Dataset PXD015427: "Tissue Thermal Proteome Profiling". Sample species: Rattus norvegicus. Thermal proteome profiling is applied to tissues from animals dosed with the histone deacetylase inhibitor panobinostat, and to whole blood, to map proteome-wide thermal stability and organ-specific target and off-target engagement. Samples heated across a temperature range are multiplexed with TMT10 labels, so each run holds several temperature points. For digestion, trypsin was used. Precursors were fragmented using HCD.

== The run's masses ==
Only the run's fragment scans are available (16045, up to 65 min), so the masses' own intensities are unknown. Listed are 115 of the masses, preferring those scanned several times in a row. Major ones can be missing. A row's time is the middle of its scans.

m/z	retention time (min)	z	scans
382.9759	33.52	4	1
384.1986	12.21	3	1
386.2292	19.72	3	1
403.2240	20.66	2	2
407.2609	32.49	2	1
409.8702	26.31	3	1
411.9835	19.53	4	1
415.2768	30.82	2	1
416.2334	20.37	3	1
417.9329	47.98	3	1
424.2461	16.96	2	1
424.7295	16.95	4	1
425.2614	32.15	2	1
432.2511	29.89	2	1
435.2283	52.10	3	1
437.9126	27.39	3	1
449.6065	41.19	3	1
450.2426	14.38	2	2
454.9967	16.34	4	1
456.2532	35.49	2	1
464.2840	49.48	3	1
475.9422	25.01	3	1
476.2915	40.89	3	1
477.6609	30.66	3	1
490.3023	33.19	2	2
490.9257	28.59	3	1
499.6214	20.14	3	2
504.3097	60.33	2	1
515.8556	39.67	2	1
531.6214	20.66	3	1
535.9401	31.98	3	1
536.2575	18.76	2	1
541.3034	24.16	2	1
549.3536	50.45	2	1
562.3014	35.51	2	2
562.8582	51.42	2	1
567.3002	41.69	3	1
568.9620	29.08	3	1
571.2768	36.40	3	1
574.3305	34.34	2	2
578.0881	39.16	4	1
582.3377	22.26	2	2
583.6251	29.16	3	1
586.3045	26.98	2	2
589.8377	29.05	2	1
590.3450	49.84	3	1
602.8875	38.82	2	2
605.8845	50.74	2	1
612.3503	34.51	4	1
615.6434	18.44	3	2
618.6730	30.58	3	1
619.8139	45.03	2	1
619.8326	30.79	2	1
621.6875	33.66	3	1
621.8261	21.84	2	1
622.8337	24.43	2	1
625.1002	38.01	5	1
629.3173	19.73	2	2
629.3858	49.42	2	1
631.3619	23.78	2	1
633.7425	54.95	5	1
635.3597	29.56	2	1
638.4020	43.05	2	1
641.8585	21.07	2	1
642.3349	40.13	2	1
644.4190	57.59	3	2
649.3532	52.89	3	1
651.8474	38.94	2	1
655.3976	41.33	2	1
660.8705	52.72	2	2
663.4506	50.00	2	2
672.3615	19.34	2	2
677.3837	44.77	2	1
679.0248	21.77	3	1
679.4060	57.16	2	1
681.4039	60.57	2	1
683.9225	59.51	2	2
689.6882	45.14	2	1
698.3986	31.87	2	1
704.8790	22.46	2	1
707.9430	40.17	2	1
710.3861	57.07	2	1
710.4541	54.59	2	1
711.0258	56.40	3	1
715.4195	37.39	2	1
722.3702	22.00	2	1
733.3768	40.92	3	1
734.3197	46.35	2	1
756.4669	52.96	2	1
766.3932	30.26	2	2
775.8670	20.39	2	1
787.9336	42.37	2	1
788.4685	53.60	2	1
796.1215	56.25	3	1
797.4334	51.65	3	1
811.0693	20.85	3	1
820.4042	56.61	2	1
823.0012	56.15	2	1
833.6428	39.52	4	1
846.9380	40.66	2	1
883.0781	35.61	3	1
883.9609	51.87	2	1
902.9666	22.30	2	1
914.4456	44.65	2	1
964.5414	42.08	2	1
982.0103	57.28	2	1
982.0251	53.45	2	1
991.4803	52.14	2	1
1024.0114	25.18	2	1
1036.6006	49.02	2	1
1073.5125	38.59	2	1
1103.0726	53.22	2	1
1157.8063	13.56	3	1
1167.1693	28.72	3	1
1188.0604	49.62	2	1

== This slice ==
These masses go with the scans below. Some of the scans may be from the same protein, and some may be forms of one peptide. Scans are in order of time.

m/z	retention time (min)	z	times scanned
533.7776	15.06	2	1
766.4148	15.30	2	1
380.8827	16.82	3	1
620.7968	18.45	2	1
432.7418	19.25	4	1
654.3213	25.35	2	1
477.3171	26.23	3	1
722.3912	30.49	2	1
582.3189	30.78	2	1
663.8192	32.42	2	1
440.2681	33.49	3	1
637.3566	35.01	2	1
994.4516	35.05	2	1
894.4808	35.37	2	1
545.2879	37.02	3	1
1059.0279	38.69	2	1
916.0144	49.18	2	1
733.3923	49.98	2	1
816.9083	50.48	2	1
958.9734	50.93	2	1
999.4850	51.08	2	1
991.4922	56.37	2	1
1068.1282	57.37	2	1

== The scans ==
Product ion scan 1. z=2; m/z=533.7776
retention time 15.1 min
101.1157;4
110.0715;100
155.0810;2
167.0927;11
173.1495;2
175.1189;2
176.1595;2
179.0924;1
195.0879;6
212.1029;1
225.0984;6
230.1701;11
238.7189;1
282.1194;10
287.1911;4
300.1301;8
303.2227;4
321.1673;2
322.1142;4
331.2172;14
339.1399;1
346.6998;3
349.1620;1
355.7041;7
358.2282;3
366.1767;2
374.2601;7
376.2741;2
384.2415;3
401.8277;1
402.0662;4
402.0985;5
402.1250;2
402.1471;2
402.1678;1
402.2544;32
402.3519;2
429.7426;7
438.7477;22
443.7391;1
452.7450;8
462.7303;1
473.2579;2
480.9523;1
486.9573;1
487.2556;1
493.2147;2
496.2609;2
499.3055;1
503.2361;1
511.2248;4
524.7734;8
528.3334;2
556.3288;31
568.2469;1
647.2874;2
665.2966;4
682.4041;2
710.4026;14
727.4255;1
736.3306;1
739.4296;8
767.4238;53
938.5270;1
Interpreted peaks:
300.13: y3 +HSG
511.22: y6 +PGG
568.25: y7 +G
665.30: y8 +P
736.33: y9 +A
331.22: b1 +[+229.1629]-T
402.25: b2 +A
499.31: b3 +P
556.33: b4 +G
710.40: b6 +PG
767.42: b7 +G
452.75: b8++ +H
496.26: b9++ +S
282.12: y3-H2O
339.14: y4-H2O
493.21: y6-H2O
647.29: y8-H2O
384.24: b2-H2O
443.74: b8-H2O++
487.26: b9-H2O++
303.22: a1
374.26: a2
528.33: a4
682.40: a6
739.43: a7
524.77: parent-H2O++
155.08: internal-PG
167.09: internal-GH-CO
195.09: internal-GH
212.10: internal-GPG
225.10: internal-HS
349.16: internal-PGGH
366.18: internal-PGPGG
503.24: internal-PGPGGH
110.07: H immonium
230.17: intact tag
Likeliest peptide: [+229.1629]-TAPGPGGHSG
How sure: very high
Protein: Paralemmin A kinase anchor protein (Pakap, A0A8I5Y1X4)

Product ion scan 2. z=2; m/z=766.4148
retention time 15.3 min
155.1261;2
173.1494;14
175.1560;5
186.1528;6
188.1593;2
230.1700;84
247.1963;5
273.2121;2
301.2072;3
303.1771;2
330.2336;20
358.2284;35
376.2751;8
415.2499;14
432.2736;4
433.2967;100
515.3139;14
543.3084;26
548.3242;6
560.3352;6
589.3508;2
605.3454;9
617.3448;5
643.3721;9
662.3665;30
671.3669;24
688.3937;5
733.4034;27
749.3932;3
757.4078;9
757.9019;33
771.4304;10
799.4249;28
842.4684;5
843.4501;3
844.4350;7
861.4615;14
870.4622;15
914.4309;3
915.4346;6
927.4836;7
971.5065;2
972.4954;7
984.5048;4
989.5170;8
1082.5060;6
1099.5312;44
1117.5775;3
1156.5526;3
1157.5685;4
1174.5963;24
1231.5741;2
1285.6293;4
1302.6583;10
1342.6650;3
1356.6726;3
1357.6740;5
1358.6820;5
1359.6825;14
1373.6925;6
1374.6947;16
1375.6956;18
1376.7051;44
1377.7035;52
Interpreted peaks:
376.28: y1 +K[+229.1629]
433.30: y2 +G
548.32: y3 +D
605.35: y4 +G
662.37: y5 +G
733.40: y6 +A
861.46: y7 +Q
989.52: y8 +Q
1117.58: y9 +Q
1174.60: y10 +G
358.23: b1 +[+229.1629]-Q
415.25: b2 +G
543.31: b3 +Q
671.37: b4 +Q
799.42: b5 +Q
870.46: b6 +A
927.48: b7 +G
984.50: b8 +G
1099.53: b9 +D
1156.55: b10 +G
843.45: y7-H2O
844.44: y7-NH3
971.51: y8-H2O
972.50: y8-NH3
1157.57: y10-NH3
1082.51: b9-NH3
330.23: a1
515.31: a3
643.37: a4
771.43: a5
842.47: a6
757.41: parent-H2O++
757.90: parent-NH3++
230.17: intact tag
Likeliest peptide: [+229.1629]-QGQQQAGGDGK[+229.1629]
How sure: very high
Protein: Heterogeneous nuclear ribonucleoprotein U (Hnrnpu, Q6IMY8)

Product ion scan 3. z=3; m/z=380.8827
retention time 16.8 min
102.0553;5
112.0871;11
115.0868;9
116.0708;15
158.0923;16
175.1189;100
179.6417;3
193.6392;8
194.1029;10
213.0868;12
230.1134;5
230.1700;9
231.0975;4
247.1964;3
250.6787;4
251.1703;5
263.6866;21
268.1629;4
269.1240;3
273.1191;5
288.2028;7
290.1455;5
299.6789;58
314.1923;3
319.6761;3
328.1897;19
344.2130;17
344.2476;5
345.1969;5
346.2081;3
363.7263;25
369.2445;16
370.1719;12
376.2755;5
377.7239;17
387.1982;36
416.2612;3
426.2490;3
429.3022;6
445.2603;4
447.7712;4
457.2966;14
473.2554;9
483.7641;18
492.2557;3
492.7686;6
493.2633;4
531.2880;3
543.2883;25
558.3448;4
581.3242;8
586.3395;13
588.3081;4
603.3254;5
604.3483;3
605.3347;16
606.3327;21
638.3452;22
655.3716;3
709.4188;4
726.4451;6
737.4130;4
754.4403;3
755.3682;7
Interpreted peaks:
175.12: y1 +R
290.15: y2 +D
387.20: y3 +P
194.10: y3++
543.29: y5 +GV
755.37: y7 +PD
193.64: b1++ +[+229.1629]-R
299.68: b3++ +PD
655.37: b4 +G
328.19: b4++
754.44: b5 +V
377.72: b5++
426.25: b6++ +P
483.76: b7++ +D
158.09: y1-NH3
273.12: y2-NH3
370.17: y3-NH3
581.32: b3-NH3
638.35: b4-NH3
319.68: b4-NH3++
737.41: b5-NH3
726.45: a5
213.09: internal-PD
112.09: R-NH3 immonium
230.17: intact tag
Likeliest peptide: [+229.1629]-RPDGVPDR
How sure: very high
Protein: Ig-like domain-containing protein (AABR07034730.2, A0A8I6A3F2)

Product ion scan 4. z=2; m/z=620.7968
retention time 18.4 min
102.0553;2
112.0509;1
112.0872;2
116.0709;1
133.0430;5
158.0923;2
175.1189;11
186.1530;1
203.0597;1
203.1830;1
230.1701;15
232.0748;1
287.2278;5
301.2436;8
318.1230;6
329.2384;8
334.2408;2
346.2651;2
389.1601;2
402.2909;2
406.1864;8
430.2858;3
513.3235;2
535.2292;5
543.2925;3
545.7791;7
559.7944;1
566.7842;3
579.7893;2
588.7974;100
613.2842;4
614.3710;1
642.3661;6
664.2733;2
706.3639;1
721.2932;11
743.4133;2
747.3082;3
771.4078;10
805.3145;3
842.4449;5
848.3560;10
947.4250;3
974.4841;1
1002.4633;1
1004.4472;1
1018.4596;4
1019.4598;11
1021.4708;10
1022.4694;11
Interpreted peaks:
175.12: y1 +R
406.19: y3 +AC[+57.0215]
535.23: y4 +E
664.27: y5 +E
329.24: b1 +[+229.1629]-V
430.29: b2 +T
706.36: b4 +M[+15.9949]E
158.09: y1-NH3
318.12: y2-NH3
389.16: y3-NH3
747.31: y6-CH4SO
848.36: y7-CH4SO
513.32: b3-CH4SO
642.37: b4-CH4SO
771.41: b5-CH4SO
842.44: b6-CH4SO
301.24: a1
402.29: a2
588.80: parent-CH4SO++
102.06: E immonium
112.09: R-NH3 immonium
133.04: C(cam) immonium
230.17: intact tag
Likeliest peptide: [+229.1629]-VTM[+15.9949]EEAC[+57.0215]R
How sure: very high
Protein: Choline-phosphate cytidylyltransferase A (Pcyt1a, P19836)

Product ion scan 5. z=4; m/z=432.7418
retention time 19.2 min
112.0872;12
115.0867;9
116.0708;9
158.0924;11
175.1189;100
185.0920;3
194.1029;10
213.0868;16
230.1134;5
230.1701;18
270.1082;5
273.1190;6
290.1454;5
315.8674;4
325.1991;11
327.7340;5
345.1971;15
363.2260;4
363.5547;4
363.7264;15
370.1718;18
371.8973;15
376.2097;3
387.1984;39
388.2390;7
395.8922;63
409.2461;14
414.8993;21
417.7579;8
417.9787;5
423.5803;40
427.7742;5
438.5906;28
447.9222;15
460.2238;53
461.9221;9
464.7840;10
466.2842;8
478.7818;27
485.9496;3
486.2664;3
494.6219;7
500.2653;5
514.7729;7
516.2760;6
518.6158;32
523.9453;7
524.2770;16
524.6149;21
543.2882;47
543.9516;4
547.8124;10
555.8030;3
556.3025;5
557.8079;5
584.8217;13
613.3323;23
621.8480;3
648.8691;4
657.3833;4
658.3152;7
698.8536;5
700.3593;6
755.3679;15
Relative to scan 3, this peptide measures about 587.31 Da heavier. The peaks in common include that scan's y1, y2, y3, y3++, y5 and y7. Shifted by that mass, divided by the ion's charge: scan 3's b4++ to 621.85 (b7++ here).
Interpreted peaks:
175.12: y1 +R
290.15: y2 +D
387.20: y3 +P
194.10: y3++
486.27: y4 +V
543.29: y5 +G
658.32: y6 +D
755.37: y7 +P
423.58: y9+++ +K[+229.1629]R
461.92: y10+++ +D
345.20: b1 +[+229.1629]-D
460.22: b2 +D
409.25: b3++ +K[+229.1629]
325.20: b4+++ +R
395.89: b6+++ +PD
621.85: b7++ +G
414.90: b7+++
447.92: b8+++ +V
518.62: b10+++ +PD
158.09: y1-NH3
273.12: y2-NH3
370.17: y3-NH3
478.78: b4-NH3++
584.82: b6-NH3++
613.33: b7-NH3++
185.09: internal-PD-CO
213.09: internal-PD
270.11: internal-PDG
112.09: R-NH3 immonium
230.17: intact tag
Likeliest peptide: [+229.1629]-DDK[+229.1629]RPDGVPDR
How sure: very high
Protein: Ig-like domain-containing protein (AABR07034730.2, A0A8I6A3F2)

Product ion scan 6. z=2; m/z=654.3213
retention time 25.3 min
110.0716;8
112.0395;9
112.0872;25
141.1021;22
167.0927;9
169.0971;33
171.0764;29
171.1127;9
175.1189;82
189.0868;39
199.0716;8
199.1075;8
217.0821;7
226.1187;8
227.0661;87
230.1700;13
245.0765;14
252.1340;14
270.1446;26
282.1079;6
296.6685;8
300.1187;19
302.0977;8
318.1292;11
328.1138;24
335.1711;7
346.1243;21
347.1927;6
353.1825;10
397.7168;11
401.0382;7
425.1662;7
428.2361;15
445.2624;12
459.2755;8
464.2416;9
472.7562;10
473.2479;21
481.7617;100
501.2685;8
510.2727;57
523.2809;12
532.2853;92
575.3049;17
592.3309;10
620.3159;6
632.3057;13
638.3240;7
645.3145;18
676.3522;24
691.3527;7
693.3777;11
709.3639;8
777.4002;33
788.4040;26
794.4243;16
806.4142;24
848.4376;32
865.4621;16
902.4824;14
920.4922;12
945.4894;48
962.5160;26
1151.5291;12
Interpreted peaks:
175.12: y1 +R
445.26: y4 +GGR
592.33: y5 +F
693.38: y6 +T
347.19: y6++
794.42: y7 +T
397.72: y7++
865.46: y8 +A
962.52: y9 +P
481.76: y9++
532.29: y10++ +T
245.08: b2 +[+42.0106]-SD
346.12: b3 +T
428.24: y4-NH3
575.30: y5-NH3
676.35: y6-NH3
777.40: y7-NH3
848.44: y8-NH3
945.49: y9-NH3
472.76: y9-H2O++
473.25: y9-NH3++
523.28: y10-H2O++
227.07: b2-H2O
328.11: b3-H2O
425.17: b4-H2O
217.08: a2
318.13: a3
645.31: parent-H2O++
141.10: internal-PA-CO
169.10: internal-PA
171.11: internal-TP-CO
199.11: internal-TP
252.13: internal-TPA-H2O
270.14: internal-TPA
112.09: R-NH3 immonium
Likeliest peptide: [+42.0106]-SDTPATTFGGRR
How sure: very high
Protein: a variant or close relative of Coagulation factor XIII A chain (F13a1, O08619)

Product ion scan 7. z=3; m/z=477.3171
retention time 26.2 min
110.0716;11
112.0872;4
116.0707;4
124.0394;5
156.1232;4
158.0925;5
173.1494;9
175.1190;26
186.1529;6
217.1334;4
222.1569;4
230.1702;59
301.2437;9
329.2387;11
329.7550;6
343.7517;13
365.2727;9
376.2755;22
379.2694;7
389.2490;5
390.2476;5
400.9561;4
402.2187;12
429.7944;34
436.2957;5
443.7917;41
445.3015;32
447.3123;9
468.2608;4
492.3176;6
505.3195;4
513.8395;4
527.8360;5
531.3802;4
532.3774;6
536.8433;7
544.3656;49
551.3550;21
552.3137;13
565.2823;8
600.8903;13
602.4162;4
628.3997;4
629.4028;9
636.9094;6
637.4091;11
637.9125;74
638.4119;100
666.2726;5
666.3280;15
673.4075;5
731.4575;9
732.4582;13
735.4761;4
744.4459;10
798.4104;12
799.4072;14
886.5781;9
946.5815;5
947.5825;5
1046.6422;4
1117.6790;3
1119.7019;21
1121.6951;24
Interpreted peaks:
376.28: y1 +K[+229.1629]
447.31: y2 +A
544.37: y3 +P
673.41: y4 +E
744.45: y5 +A
551.36: y6++ +K[+229.1629]
329.24: b1 +[+229.1629]-V
343.75: b2++ +K[+229.1629]
379.27: b3++ +A
886.58: b4 +E
443.79: b4++
492.32: b5++ +P
527.84: b6++ +A
301.24: a1
230.17: intact tag
Likeliest peptide: [+229.1629]-VK[+229.1629]AEPAK[+229.1629]
How sure: very high
Protein: Phosphoglycerate kinase 1 (Pgk1, P16617)

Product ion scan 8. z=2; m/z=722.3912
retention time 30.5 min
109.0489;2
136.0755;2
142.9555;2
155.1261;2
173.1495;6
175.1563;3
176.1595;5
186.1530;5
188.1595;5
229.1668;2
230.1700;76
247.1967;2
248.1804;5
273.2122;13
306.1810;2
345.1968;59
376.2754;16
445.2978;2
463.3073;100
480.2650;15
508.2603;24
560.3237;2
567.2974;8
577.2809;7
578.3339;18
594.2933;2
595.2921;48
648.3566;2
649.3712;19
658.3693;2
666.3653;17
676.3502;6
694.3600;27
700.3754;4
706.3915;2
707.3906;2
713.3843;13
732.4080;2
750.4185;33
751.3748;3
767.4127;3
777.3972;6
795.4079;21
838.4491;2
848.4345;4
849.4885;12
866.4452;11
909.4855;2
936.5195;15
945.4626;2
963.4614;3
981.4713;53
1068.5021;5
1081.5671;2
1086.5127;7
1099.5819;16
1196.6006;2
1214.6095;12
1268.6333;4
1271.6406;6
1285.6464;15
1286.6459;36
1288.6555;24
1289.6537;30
Interpreted peaks:
376.28: y1 +K[+229.1629]
463.31: y2 +S
578.33: y3 +N[+0.9840]
649.37: y4 +A
750.42: y5 +T
849.49: y6 +V
936.52: y7 +S
1099.58: y8 +Y
345.20: b1 +[+229.1629]-D
508.26: b2 +Y
595.29: b3 +S
694.36: b4 +V
795.41: b5 +T
866.45: b6 +A
981.47: b7 +N[+0.9840]
1068.50: b8 +S
445.30: y2-H2O
560.32: y3-H2O
732.41: y5-H2O
1081.57: y8-H2O
577.28: b3-H2O
676.35: b4-H2O
777.40: b5-H2O
848.43: b6-H2O
963.46: b7-H2O
480.27: a2
567.30: a3
666.37: a4
767.41: a5
838.45: a6
713.38: parent-H2O++
136.08: Y immonium
230.17: intact tag
Likeliest peptide: [+229.1629]-DYSVTAN[+0.9840]SK[+229.1629]
How sure: very high
Protein: L-lactate dehydrogenase A chain (Ldha, P04642) (or a close relative)

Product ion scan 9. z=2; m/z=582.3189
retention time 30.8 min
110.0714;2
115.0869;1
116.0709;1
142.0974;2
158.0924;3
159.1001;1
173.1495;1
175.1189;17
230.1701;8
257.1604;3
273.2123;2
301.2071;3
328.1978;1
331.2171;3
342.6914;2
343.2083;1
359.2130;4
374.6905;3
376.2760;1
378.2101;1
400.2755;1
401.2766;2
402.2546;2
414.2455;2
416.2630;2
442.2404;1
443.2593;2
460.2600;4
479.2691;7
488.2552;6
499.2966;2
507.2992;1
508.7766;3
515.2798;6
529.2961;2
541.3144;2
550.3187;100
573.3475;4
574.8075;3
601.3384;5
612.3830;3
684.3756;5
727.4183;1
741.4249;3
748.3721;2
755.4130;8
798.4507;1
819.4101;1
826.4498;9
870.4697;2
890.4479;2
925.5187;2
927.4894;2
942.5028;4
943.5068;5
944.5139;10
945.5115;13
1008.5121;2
Interpreted peaks:
175.12: y1 +R
416.26: y4 +AAV
359.21: b1 +[+229.1629]-E
488.26: b2 +E
601.34: b3 +L
748.37: b4 +M[+15.9949]
819.41: b5 +A
890.45: b6 +A
158.09: y1-NH3
257.16: y2-NH3
328.20: y3-NH3
499.30: y5-CH4SO
612.38: y6-CH4SO
741.42: y7-CH4SO
684.38: b4-CH4SO
755.41: b5-CH4SO
826.45: b6-CH4SO
925.52: b7-CH4SO
331.22: a1
460.26: a2
573.35: a3
550.32: parent-CH4SO++
230.17: intact tag
Likeliest peptide: [+229.1629]-EELM[+15.9949]AAVR
How sure: very high
Protein: 26S proteasome non-ATPase regulatory subunit 6 (Psmd6, Q6PCT9)

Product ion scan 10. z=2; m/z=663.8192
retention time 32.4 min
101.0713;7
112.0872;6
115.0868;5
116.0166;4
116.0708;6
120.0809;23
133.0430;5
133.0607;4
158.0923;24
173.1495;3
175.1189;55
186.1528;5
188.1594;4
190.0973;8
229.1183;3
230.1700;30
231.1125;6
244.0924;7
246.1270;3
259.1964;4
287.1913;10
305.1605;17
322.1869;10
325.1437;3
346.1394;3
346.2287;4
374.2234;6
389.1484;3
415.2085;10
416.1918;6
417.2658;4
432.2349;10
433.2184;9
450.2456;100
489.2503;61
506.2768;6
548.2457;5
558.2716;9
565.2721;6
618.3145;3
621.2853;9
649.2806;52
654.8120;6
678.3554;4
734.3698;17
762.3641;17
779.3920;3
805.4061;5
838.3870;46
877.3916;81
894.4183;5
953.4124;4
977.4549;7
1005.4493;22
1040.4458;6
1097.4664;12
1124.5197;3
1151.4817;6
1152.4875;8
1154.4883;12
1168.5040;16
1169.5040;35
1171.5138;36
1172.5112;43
Interpreted peaks:
175.12: y1 +R
322.19: y2 +F
450.25: y3 +Q
565.27: y4 +D
678.36: y5 +I
838.39: y6 +C[+57.0215]
953.41: y7 +D
1040.45: y8 +S
287.19: b1 +[+229.1629]-G
374.22: b2 +S
489.25: b3 +D
649.28: b4 +C[+57.0215]
762.36: b5 +I
877.39: b6 +D
1005.45: b7 +Q
158.09: y1-NH3
305.16: y2-NH3
432.23: y3-H2O
433.22: y3-NH3
548.25: y4-NH3
259.20: a1
346.23: a2
621.29: a4
734.37: a5
977.45: a7
654.81: parent-H2O++
229.12: internal-ID
244.09: internal-DQ
389.15: internal-DC[+57.0215]I
101.07: Q immonium
112.09: R-NH3 immonium
120.08: F immonium
133.04: C(cam) immonium
230.17: intact tag
Likeliest peptide: [+229.1629]-GSDC[+57.0215]IDQFR
How sure: very high
Protein: Mitochondrial intermembrane space import and assembly protein 40 (Chchd4, Q5BJN5)

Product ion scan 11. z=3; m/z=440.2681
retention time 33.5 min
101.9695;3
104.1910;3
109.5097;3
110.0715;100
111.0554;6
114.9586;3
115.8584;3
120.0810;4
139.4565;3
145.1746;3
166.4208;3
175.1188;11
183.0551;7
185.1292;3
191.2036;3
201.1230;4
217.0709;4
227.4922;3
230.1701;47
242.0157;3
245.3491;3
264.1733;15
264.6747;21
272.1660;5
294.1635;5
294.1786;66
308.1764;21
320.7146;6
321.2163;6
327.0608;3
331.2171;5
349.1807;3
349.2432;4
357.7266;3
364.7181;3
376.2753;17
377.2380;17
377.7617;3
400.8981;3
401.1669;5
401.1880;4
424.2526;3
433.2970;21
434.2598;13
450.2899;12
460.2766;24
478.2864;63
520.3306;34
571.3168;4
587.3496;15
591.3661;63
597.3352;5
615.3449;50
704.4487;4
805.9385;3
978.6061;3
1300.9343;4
Interpreted peaks:
376.28: y1 +K[+229.1629]
433.30: y2 +G
520.33: y3 +S
591.37: y4 +A
704.45: y5 +I
377.24: b1 +[+229.1629]-F
478.29: b2 +T
615.34: b3 +H
308.18: b3++
364.72: b4++ +I
460.28: b2-H2O
597.34: b3-H2O
349.24: a1
450.29: a2
587.35: a3
434.26: parent-H2O+++
185.13: internal-IA
110.07: H immonium
120.08: F immonium
230.17: intact tag
Likeliest peptide: [+229.1629]-FTHIASGK[+229.1629]
How sure: very high
Protein: N-acetylgalactosaminyltransferase 7 (Galnt7, Q9R0C5)

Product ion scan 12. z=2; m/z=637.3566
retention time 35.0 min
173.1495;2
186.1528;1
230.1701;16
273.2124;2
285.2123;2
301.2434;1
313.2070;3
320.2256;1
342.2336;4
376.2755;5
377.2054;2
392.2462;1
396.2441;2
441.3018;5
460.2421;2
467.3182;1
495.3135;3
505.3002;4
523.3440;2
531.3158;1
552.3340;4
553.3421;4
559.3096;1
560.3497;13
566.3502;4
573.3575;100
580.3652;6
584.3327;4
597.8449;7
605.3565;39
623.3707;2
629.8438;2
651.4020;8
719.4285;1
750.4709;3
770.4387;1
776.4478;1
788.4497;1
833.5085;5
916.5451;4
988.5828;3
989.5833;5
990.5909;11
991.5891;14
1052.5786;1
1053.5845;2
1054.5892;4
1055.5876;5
Interpreted peaks:
376.28: y1 +K[+229.1629]
523.34: y2 +F
580.37: y3 +G
651.40: y4 +A
750.47: y5 +V
377.21: b1 +[+229.1629]-M[+15.9949]
833.51: y6-CH4SO
460.24: b2-CH4SO
559.31: b3-CH4SO
605.36: parent-CH4SO++
230.17: intact tag
Likeliest peptide: [+229.1629]-M[+15.9949]M[+15.9949]VAGFK[+229.1629]
How sure: high
Protein: Heterogeneous nuclear ribonucleoprotein U (Hnrnpu, Q6IMY8)

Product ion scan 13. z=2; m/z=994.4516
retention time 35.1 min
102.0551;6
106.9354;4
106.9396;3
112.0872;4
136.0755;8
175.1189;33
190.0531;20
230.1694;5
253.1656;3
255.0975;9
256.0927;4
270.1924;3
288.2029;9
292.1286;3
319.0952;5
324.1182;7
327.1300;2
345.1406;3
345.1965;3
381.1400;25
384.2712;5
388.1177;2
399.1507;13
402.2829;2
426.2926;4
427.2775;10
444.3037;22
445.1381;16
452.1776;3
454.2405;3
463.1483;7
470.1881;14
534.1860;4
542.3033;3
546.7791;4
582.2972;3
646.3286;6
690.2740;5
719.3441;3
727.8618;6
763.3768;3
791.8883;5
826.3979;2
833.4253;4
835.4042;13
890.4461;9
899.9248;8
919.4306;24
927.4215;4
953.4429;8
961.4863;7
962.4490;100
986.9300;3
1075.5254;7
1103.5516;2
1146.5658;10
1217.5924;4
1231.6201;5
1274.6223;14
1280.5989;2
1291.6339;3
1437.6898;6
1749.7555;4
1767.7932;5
Interpreted peaks:
175.12: y1 +R
444.30: y3 +LR
546.78: y10++
582.30: y11++ +A
646.33: y13++ +GA
727.86: y14++ +Y
763.38: y15++ +A
791.89: y16++ +G
835.40: y17++ +S
899.92: y18++ +E
190.05: b1 +[+42.0106]-M[+15.9949]
319.10: b2 +E
463.15: b4 +SG
534.19: b5 +A
426.29: y3-H2O
427.28: y3-NH3
542.30: y4-NH3
833.43: y7-NH3
890.45: y8-NH3
961.49: y9-NH3
1075.53: y10-NH3
1146.57: y11-NH3
1217.59: y12-NH3
1274.62: y13-NH3
1437.69: y14-NH3
719.34: y14-NH3++
826.40: y17-H2O++
255.10: b2-CH4SO
388.12: b3-H2O
399.15: b4-CH4SO
445.14: b4-H2O
470.19: b5-CH4SO
690.27: b7-CH4SO
962.45: parent-CH4SO++
270.19: internal-LR
292.13: internal-GAY
345.14: internal-ESGA
102.06: E immonium
112.09: R-NH3 immonium
136.08: Y immonium
Likeliest peptide: [+42.0106]-M[+15.9949]ESGAYGAANAGGSFDLRR
How sure: very high
Protein: Synaptogyrin-2 (Syngr2, O54980)

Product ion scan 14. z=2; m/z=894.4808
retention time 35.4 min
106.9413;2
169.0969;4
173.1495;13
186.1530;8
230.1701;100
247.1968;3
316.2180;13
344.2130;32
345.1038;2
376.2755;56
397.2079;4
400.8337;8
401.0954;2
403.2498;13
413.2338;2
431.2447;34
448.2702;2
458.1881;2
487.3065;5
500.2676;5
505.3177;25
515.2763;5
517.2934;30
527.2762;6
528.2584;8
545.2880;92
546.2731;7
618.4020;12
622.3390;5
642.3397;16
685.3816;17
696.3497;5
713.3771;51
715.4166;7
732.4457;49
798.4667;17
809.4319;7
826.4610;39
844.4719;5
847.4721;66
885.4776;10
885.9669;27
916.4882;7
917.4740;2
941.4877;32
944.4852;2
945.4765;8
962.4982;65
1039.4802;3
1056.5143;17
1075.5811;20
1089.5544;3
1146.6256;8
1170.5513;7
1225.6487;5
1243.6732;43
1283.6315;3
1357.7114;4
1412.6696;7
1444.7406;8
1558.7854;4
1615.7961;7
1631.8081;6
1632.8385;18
Interpreted peaks:
376.28: y1 +K[+229.1629]
505.32: y2 +E
618.40: y3 +L
732.45: y4 +N
847.47: y5 +D
962.50: y6 +N[+0.9840]
1075.58: y7 +L
1146.63: y8 +A
1243.67: y9 +P
622.34: y9++
1357.71: y10 +N
1444.74: y11 +S
344.21: b1 +[+229.1629]-N
431.24: b2 +S
545.29: b3 +N
642.34: b4 +P
713.38: b5 +A
826.46: b6 +L
941.49: b7 +N[+0.9840]
1056.51: b8 +D
1170.55: b9 +N
1283.63: b10 +L
487.31: y2-H2O
715.42: y4-NH3
944.49: y6-H2O
945.48: y6-NH3
413.23: b2-H2O
527.28: b3-H2O
528.26: b3-NH3
696.35: b5-NH3
809.43: b6-NH3
1039.48: b8-NH3
316.22: a1
403.25: a2
517.29: a3
685.38: a5
798.47: a6
885.48: parent-H2O++
885.97: parent-NH3++
169.10: internal-PA
345.10: internal-N[+0.9840]DN
397.21: internal-PALN[+0.9840]
458.19: internal-LN[+0.9840]DN
230.17: intact tag
Likeliest peptide: [+229.1629]-NSNPALN[+0.9840]DNLEK[+229.1629]
How sure: very high
Protein: Chloride intracellular channel protein 1 (Clic1, Q6MG61)

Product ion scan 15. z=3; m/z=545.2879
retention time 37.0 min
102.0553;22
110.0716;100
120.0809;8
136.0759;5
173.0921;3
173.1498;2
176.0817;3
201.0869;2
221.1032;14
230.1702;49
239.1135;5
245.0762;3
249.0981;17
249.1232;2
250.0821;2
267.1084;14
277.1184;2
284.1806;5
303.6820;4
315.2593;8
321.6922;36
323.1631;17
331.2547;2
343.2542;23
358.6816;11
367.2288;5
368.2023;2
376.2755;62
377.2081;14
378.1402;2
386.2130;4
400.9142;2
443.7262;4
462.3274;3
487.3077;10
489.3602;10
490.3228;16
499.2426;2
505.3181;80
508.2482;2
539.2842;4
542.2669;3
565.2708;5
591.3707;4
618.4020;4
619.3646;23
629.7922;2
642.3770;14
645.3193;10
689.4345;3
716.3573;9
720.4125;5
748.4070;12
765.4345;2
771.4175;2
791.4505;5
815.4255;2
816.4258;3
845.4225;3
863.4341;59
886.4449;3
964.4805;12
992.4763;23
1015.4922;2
Interpreted peaks:
376.28: y1 +K[+229.1629]
505.32: y2 +E
642.38: y3 +H
321.69: y3++
771.42: y4 +E
386.21: y4++
886.44: y5 +D
443.73: y5++
1015.49: y6 +E
508.25: y6++
343.25: b1 +[+229.1629]-L
490.32: b2 +F
619.36: b3 +E
748.41: b4 +E
863.43: b5 +D
992.48: b6 +E
565.27: b7++ +H
629.79: b8++ +E
487.31: y2-H2O
377.21: y4-H2O++
499.24: y6-H2O++
845.42: b5-H2O
315.26: a1
462.33: a2
591.37: a3
720.41: a4
964.48: a6
539.28: parent-H2O+++
239.11: internal-EH-CO
245.08: internal-ED
249.10: internal-EH-H2O
249.12: internal-FE-CO
267.11: internal-EH
277.12: internal-FE
102.06: E immonium
110.07: H immonium
120.08: F immonium
230.17: intact tag
Likeliest peptide: [+229.1629]-LFEEDEHEK[+229.1629]
How sure: very high
Protein: Paralemmin A kinase anchor protein (Pakap, A0A8I5Y1X4)

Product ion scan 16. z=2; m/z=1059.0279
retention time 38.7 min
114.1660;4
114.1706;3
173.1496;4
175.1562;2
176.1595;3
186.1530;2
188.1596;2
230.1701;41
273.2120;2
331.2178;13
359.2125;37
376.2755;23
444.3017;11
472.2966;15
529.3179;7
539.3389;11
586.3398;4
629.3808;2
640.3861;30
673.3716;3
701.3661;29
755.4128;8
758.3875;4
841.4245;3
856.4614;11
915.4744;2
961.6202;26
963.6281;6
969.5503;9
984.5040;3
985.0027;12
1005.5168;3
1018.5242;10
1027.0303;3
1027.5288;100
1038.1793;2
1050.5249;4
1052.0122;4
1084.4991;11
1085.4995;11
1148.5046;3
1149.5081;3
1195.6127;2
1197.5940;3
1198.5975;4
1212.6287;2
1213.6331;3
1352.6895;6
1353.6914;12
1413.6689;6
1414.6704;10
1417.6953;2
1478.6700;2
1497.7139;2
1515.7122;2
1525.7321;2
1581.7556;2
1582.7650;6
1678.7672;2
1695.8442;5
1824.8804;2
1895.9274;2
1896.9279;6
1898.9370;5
Interpreted peaks:
376.28: y1 +K[+229.1629]
539.34: y2 +Y
640.39: y3 +T
755.41: y4 +D
856.46: y5 +T
969.55: y6 +I
1212.63: y8 +QD
359.21: b1 +[+229.1629]-E
472.30: b2 +I
529.32: b3 +G
586.34: b4 +G
701.37: b5 +D
758.39: b6 +G
1148.50: b9 +M[+15.9949]QD
1195.61: y8-NH3
1352.69: y10-CH4SO
1581.76: y13-CH4SO
841.42: b7-CH4SO
1197.59: b10-CH4SO
1413.67: b12-CH4SO
331.22: a1
444.30: a2
673.37: a5
1027.03: parent-CH4SO++
230.17: intact tag
1149.51: b9 iso1
1198.60: b10-CH4SO iso1
1213.63: y8 iso1
Likeliest peptide: [+229.1629]-EIGGDGM[+15.9949]QDITDTYK[+229.1629]
How sure: very high
Protein: Coagulation factor XIII A chain (F13a1, O08619)

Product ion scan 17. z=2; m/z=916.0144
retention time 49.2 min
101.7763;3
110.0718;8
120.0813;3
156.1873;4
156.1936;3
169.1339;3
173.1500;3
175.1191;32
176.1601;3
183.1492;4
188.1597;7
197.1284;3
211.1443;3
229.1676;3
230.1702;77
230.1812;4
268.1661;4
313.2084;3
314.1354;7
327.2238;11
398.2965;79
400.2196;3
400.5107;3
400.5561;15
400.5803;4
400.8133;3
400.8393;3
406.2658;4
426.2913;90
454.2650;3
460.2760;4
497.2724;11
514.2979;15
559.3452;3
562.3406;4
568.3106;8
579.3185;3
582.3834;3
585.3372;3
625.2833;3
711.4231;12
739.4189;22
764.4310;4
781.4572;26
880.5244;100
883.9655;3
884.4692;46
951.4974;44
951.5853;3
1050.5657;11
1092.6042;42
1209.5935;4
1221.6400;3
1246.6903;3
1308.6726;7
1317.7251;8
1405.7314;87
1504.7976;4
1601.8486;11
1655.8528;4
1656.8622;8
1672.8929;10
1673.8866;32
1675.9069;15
Interpreted peaks:
175.12: y1 +R
514.30: y4 +PLE
585.34: y5 +A
781.46: y7 +PV
880.52: y8 +V
1092.60: y10 +PD
1221.64: y11 +E
1308.67: y12 +S
1405.73: y13 +P
1504.80: y14 +V
327.22: b1 +[+229.1629]-P
426.29: b2 +V
739.42: b5 +PSE
951.50: b7 +PD
1050.57: b8 +V
1246.69: b10 +PV
1317.73: b11 +A
400.22: y3-NH3
497.27: y4-NH3
568.31: y5-NH3
764.43: y7-NH3
398.30: a2
711.42: a5
169.13: internal-VP-CO
183.15: internal-PL-CO
197.13: internal-VP
211.14: internal-PL
268.17: internal-PVA
314.14: internal-PSE
625.28: internal-PSEPDV
230.17: intact tag
Likeliest peptide: [+229.1629]-PVPSEPDVPVAPLER
How sure: very high
Protein: Nidogen-2 (Nid2, B5DFC9)

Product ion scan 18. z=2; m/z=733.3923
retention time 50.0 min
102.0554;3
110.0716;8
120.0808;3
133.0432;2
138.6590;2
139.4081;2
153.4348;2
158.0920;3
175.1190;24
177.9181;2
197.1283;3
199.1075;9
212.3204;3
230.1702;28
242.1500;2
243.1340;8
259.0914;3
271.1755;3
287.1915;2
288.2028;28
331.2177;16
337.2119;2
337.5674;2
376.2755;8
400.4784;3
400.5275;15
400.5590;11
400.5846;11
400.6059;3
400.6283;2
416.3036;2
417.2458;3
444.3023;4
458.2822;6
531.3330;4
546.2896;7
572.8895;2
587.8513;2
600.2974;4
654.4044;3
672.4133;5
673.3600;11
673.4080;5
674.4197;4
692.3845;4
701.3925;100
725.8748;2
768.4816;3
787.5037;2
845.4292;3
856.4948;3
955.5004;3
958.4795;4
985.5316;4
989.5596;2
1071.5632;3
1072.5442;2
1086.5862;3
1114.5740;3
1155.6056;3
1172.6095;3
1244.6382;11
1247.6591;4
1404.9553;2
Interpreted peaks:
175.12: y1 +R
288.20: y2 +I
417.25: y3 +E
546.29: y4 +E
331.22: b1 +[+229.1629]-T
444.30: b2 +L
531.33: b3 +S
158.09: y1-NH3
271.18: y2-NH3
958.48: y8-CH4SO
1071.56: y9-CH4SO
856.49: b6-CH4SO
416.30: a2
701.39: parent-CH4SO++
102.06: E immonium
230.17: intact tag
Likeliest peptide: [+229.1629]-TLSM[+15.9949]IEEEIR
How sure: high
Protein: Paralemmin A kinase anchor protein (Pakap, A0A8I5Y1X4)

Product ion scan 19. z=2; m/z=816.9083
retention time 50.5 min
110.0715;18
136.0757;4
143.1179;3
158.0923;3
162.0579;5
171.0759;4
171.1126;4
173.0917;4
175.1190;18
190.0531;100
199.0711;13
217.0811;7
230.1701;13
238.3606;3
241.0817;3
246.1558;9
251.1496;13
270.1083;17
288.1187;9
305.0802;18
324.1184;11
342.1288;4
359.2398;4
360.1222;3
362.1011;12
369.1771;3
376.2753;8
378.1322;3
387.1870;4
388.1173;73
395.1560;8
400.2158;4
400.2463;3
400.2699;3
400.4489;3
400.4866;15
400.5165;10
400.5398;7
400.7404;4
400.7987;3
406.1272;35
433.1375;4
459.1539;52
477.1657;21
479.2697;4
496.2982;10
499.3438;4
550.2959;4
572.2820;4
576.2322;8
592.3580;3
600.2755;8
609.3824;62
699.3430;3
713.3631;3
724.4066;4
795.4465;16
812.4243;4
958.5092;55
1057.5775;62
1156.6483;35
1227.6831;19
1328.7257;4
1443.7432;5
Interpreted peaks:
175.12: y1 +R
246.16: y2 +A
359.24: y3 +L
496.30: y4 +H
609.38: y5 +L
724.41: y6 +D
795.45: y7 +A
958.51: y8 +Y
1057.58: y9 +V
1156.65: y10 +V
1227.68: y11 +A
1328.73: y12 +T
190.05: b1 +[+42.0106]-M[+15.9949]
305.08: b2 +D
406.13: b3 +T
477.17: b4 +A
576.23: b5 +V
158.09: y1-NH3
479.27: y4-NH3
592.36: y5-NH3
241.08: b2-CH4SO
342.13: b3-CH4SO
388.12: b3-H2O
459.15: b4-H2O
162.06: a1
378.13: a3
143.12: internal-AV-CO
171.11: internal-AV
173.09: internal-TA
199.07: internal-DT-H2O
217.08: internal-DT
251.15: internal-LH
270.11: internal-DTA-H2O
288.12: internal-DTA
387.19: internal-DTAV
110.07: H immonium
136.08: Y immonium
Likeliest peptide: [+42.0106]-M[+15.9949]DTAVVYADLHLAR
How sure: very high
Protein: Killer cell lectin-like receptor subfamily B member 1B allele A (Klrb1b, A4KWA1)

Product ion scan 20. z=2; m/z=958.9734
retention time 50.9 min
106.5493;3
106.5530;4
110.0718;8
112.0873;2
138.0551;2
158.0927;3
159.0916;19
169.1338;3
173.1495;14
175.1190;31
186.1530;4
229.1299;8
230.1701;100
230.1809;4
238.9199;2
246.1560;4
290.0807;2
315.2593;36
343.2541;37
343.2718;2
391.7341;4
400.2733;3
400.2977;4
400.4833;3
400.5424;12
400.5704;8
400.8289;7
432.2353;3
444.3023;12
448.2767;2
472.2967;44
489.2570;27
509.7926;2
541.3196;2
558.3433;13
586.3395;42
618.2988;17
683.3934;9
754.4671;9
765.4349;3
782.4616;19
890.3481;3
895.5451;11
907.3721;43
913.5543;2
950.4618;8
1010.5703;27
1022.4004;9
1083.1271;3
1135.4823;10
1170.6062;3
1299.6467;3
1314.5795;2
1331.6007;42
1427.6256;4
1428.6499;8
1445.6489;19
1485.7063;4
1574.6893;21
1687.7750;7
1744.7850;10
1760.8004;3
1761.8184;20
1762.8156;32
Interpreted peaks:
175.12: y1 +R
246.16: y2 +A
432.24: y3 +W
489.26: y4 +G
618.30: y5 +E
907.37: y7 +C[+57.0215]E
1022.40: y8 +D
1135.48: y9 +L
1331.60: y11 +PV
1445.65: y12 +N
1574.69: y13 +E
343.25: b1 +[+229.1629]-I
472.30: b2 +E
586.34: b3 +N
683.39: b4 +P
782.46: b5 +V
895.55: b6 +L
1010.57: b7 +D
1170.61: b8 +C[+57.0215]
1299.65: b9 +E
1485.71: b11 +EG
158.09: y1-NH3
229.13: y2-NH3
890.35: y7-NH3
1314.58: y11-NH3
1427.63: y12-H2O
765.43: b5-NH3
315.26: a1
444.30: a2
558.34: a3
754.47: a5
950.46: parent-NH3++
290.08: internal-C[+57.0215]E
112.09: R-NH3 immonium
159.09: W immonium
230.17: intact tag
Likeliest peptide: [+229.1629]-IENPVLDC[+57.0215]EEGWAR
How sure: very high
Protein: Interferon-induced protein with tetratricopeptide repeats 2 (Ifit2, F7EKC1)

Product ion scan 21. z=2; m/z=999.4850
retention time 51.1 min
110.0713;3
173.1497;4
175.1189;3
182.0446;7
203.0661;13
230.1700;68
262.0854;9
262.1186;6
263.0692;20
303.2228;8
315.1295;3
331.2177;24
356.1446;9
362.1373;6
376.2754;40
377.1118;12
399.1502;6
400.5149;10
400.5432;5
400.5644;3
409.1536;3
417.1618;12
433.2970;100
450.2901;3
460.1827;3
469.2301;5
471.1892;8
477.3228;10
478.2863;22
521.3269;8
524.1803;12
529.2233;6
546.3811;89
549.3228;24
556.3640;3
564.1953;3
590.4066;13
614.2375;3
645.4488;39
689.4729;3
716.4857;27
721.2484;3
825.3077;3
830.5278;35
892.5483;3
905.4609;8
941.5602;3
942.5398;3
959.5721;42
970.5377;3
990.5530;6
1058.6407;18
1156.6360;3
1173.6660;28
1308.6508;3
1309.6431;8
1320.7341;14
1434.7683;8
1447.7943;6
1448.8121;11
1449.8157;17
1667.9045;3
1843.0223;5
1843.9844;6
Interpreted peaks:
376.28: y1 +K[+229.1629]
433.30: y2 +G
546.38: y3 +L
645.45: y4 +V
716.49: y5 +A
830.53: y6 +N
959.57: y7 +E
1058.64: y8 +V
1173.67: y9 +D
1320.73: y10 +F
1434.77: y11 +N
203.07: b2 +SD
417.16: b4 +VD
564.20: b5 +M[+15.9949]
825.31: b7 +NF
941.56: y7-H2O
942.54: y7-NH3
1156.64: y9-NH3
399.15: b4-H2O
614.24: b6-CH4SO
262.09: internal-M[+15.9949]N
262.12: internal-NF
263.07: internal-DM[+15.9949]
315.13: internal-ENA
362.14: internal-VDM[+15.9949]
377.11: internal-DM[+15.9949]N
409.15: internal-M[+15.9949]NF
524.18: internal-DM[+15.9949]NF
230.17: intact tag
Likeliest peptide: SDVDM[+15.9949]NFDVENAVLGK[+229.1629]
How sure: very high
Protein: Coagulation factor XIII A chain (F13a1, O08619)

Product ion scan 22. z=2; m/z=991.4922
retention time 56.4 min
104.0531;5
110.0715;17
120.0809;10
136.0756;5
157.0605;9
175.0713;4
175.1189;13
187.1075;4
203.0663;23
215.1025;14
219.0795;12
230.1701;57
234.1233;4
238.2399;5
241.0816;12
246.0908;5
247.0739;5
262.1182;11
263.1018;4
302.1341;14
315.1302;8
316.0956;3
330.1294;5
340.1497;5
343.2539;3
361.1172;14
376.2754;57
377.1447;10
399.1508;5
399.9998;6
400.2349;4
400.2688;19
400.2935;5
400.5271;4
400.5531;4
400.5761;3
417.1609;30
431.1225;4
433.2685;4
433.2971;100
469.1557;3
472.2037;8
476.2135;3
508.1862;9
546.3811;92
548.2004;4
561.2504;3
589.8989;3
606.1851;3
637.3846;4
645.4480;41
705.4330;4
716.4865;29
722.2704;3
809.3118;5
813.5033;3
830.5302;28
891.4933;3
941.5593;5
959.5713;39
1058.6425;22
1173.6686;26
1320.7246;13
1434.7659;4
Relative to scan 21, this peptide measures about 15.99 Da lighter. Recurring here: scan 21's y4, y5, y6, y7, y8, y9, y10 and y11. Shifted by that mass: that scan's b5 to 548.20, b7 to 809.31.
Interpreted peaks:
376.28: y1 +K[+229.1629]
433.30: y2 +G
546.38: y3 +L
645.45: y4 +V
716.49: y5 +A
830.53: y6 +N
959.57: y7 +E
1058.64: y8 +V
1173.67: y9 +D
1320.72: y10 +F
1434.77: y11 +N
203.07: b2 +SD
302.13: b3 +V
417.16: b4 +D
548.20: b5 +M
809.31: b7 +NF
813.50: y6-NH3
941.56: y7-H2O
399.15: b4-H2O
175.07: a2
187.11: internal-DV-CO
215.10: internal-DV
219.08: internal-DM-CO
234.12: internal-NF-CO
246.09: internal-MN
247.07: internal-DM
262.12: internal-NF
263.10: internal-FD
315.13: internal-ENA
330.13: internal-DVD
361.12: internal-DMN
377.14: internal-NFD
476.21: internal-NFDV
508.19: internal-DMNF
104.05: M immonium
120.08: F immonium
230.17: intact tag
Likeliest peptide: SDVDMNFDVENAVLGK[+229.1629]
How sure: very high
Protein: Coagulation factor XIII A chain (F13a1, O08619)

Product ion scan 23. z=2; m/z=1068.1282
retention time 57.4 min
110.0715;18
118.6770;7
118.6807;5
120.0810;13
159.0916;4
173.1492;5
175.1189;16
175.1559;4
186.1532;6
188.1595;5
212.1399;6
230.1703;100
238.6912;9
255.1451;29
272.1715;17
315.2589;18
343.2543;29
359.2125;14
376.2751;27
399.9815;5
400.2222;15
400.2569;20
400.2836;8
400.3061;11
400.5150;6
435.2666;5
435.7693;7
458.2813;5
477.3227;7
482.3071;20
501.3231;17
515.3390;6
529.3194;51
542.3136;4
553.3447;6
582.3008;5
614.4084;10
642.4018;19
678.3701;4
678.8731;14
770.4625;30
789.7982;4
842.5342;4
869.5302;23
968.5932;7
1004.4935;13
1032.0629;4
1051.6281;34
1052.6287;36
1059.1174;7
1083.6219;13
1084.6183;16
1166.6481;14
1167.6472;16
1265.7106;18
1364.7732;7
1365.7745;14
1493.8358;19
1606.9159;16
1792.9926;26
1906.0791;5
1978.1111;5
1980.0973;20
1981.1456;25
Interpreted peaks:
175.12: y1 +R
272.17: y2 +P
482.31: y4 +PL
553.34: y5 +A
1051.63: y10
1166.65: y11 +D
1265.71: y12 +V
1364.77: y13 +V
343.25: b1 +[+229.1629]-L
529.32: b3 +GE
642.40: b4 +I
770.46: b5 +Q
869.53: b6 +V
968.59: b7 +V
1083.62: b8 +D
255.15: y2-NH3
315.26: a1
501.32: a3
614.41: a4
1059.12: parent-NH3++
230.17: intact tag
1052.63: y10 iso1
1084.62: b8 iso1
1167.65: y11 iso1
1365.77: y13 iso1
Likeliest peptide: [+229.1629]-LGEIQVVDANSLLAPLPR isolated at M+1
How sure: very high
Protein: Cytosolic endo-beta-N-acetylglucosaminidase (Engase, A6HL61)

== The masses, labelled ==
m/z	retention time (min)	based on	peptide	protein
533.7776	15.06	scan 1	[+229.1629]-TAPGPGGHSG	Pakap
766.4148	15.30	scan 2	[+229.1629]-QGQQQAGGDGK[+229.1629]	Hnrnpu
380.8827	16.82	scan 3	[+229.1629]-RPDGVPDR	Ig-like domain-containing protein (A0A8I6A3F2)
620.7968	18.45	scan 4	[+229.1629]-VTM[+15.9949]EEAC[+57.0215]R	Pcyt1a
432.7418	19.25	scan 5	[+229.1629]-DDK[+229.1629]RPDGVPDR	Ig-like domain-containing protein (A0A8I6A3F2)
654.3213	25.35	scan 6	[+42.0106]-SDTPATTFGGRR	a variant or close relative of F13a1
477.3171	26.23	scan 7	[+229.1629]-VK[+229.1629]AEPAK[+229.1629]	Pgk1
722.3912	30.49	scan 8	[+229.1629]-DYSVTAN[+0.9840]SK[+229.1629]	Ldha (or a close relative)
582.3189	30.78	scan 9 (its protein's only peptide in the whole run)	[+229.1629]-EELM[+15.9949]AAVR	Psmd6 (rests on one peptide)
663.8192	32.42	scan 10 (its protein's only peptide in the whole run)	[+229.1629]-GSDC[+57.0215]IDQFR	Chchd4 (rests on one peptide)
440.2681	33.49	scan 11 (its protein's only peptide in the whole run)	[+229.1629]-FTHIASGK[+229.1629]	Galnt7 (rests on one peptide)
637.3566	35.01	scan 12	[+229.1629]-M[+15.9949]M[+15.9949]VAGFK[+229.1629]	Hnrnpu
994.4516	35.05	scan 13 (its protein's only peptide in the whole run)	[+42.0106]-M[+15.9949]ESGAYGAANAGGSFDLRR	Syngr2 (rests on one peptide)
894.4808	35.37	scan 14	[+229.1629]-NSNPALN[+0.9840]DNLEK[+229.1629]	Clic1
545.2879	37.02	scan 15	[+229.1629]-LFEEDEHEK[+229.1629]	Pakap
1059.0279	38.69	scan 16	[+229.1629]-EIGGDGM[+15.9949]QDITDTYK[+229.1629]	F13a1
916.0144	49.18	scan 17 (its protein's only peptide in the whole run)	[+229.1629]-PVPSEPDVPVAPLER	Nid2 (rests on one peptide)
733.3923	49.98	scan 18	[+229.1629]-TLSM[+15.9949]IEEEIR	Pakap
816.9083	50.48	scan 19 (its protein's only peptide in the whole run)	[+42.0106]-M[+15.9949]DTAVVYADLHLAR	Klrb1b (rests on one peptide)
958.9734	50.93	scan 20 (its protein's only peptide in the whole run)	[+229.1629]-IENPVLDC[+57.0215]EEGWAR	Ifit2 (rests on one peptide)
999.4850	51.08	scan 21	SDVDM[+15.9949]NFDVENAVLGK[+229.1629]	F13a1
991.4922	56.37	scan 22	SDVDMNFDVENAVLGK[+229.1629]	F13a1
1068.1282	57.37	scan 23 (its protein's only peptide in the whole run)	[+229.1629]-LGEIQVVDANSLLAPLPR isolated at M+1	Engase (rests on one peptide)

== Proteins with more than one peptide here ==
- Scans 1, 15 and 18: 3 peptides of Paralemmin A kinase anchor protein (Pakap, A0A8I5Y1X4). These scans cover residues 621-629, 1156-1165 and 1204-1213 of its 1213 residues.
- Scans 2 and 12: 2 peptides of Heterogeneous nuclear ribonucleoprotein U (Hnrnpu, Q6IMY8). These scans cover residues 198-208 and 511-517 of its 798 residues.
- Scans 3 and 5: 2 peptides of Ig-like domain-containing protein (AABR07034730.2, A0A8I6A3F2). These scans cover residues 71-81 of its 217 residues.
- Scans 6, 16, 21 and 22: 3 peptides of Coagulation factor XIII A chain (F13a1, O08619) or of its close relatives.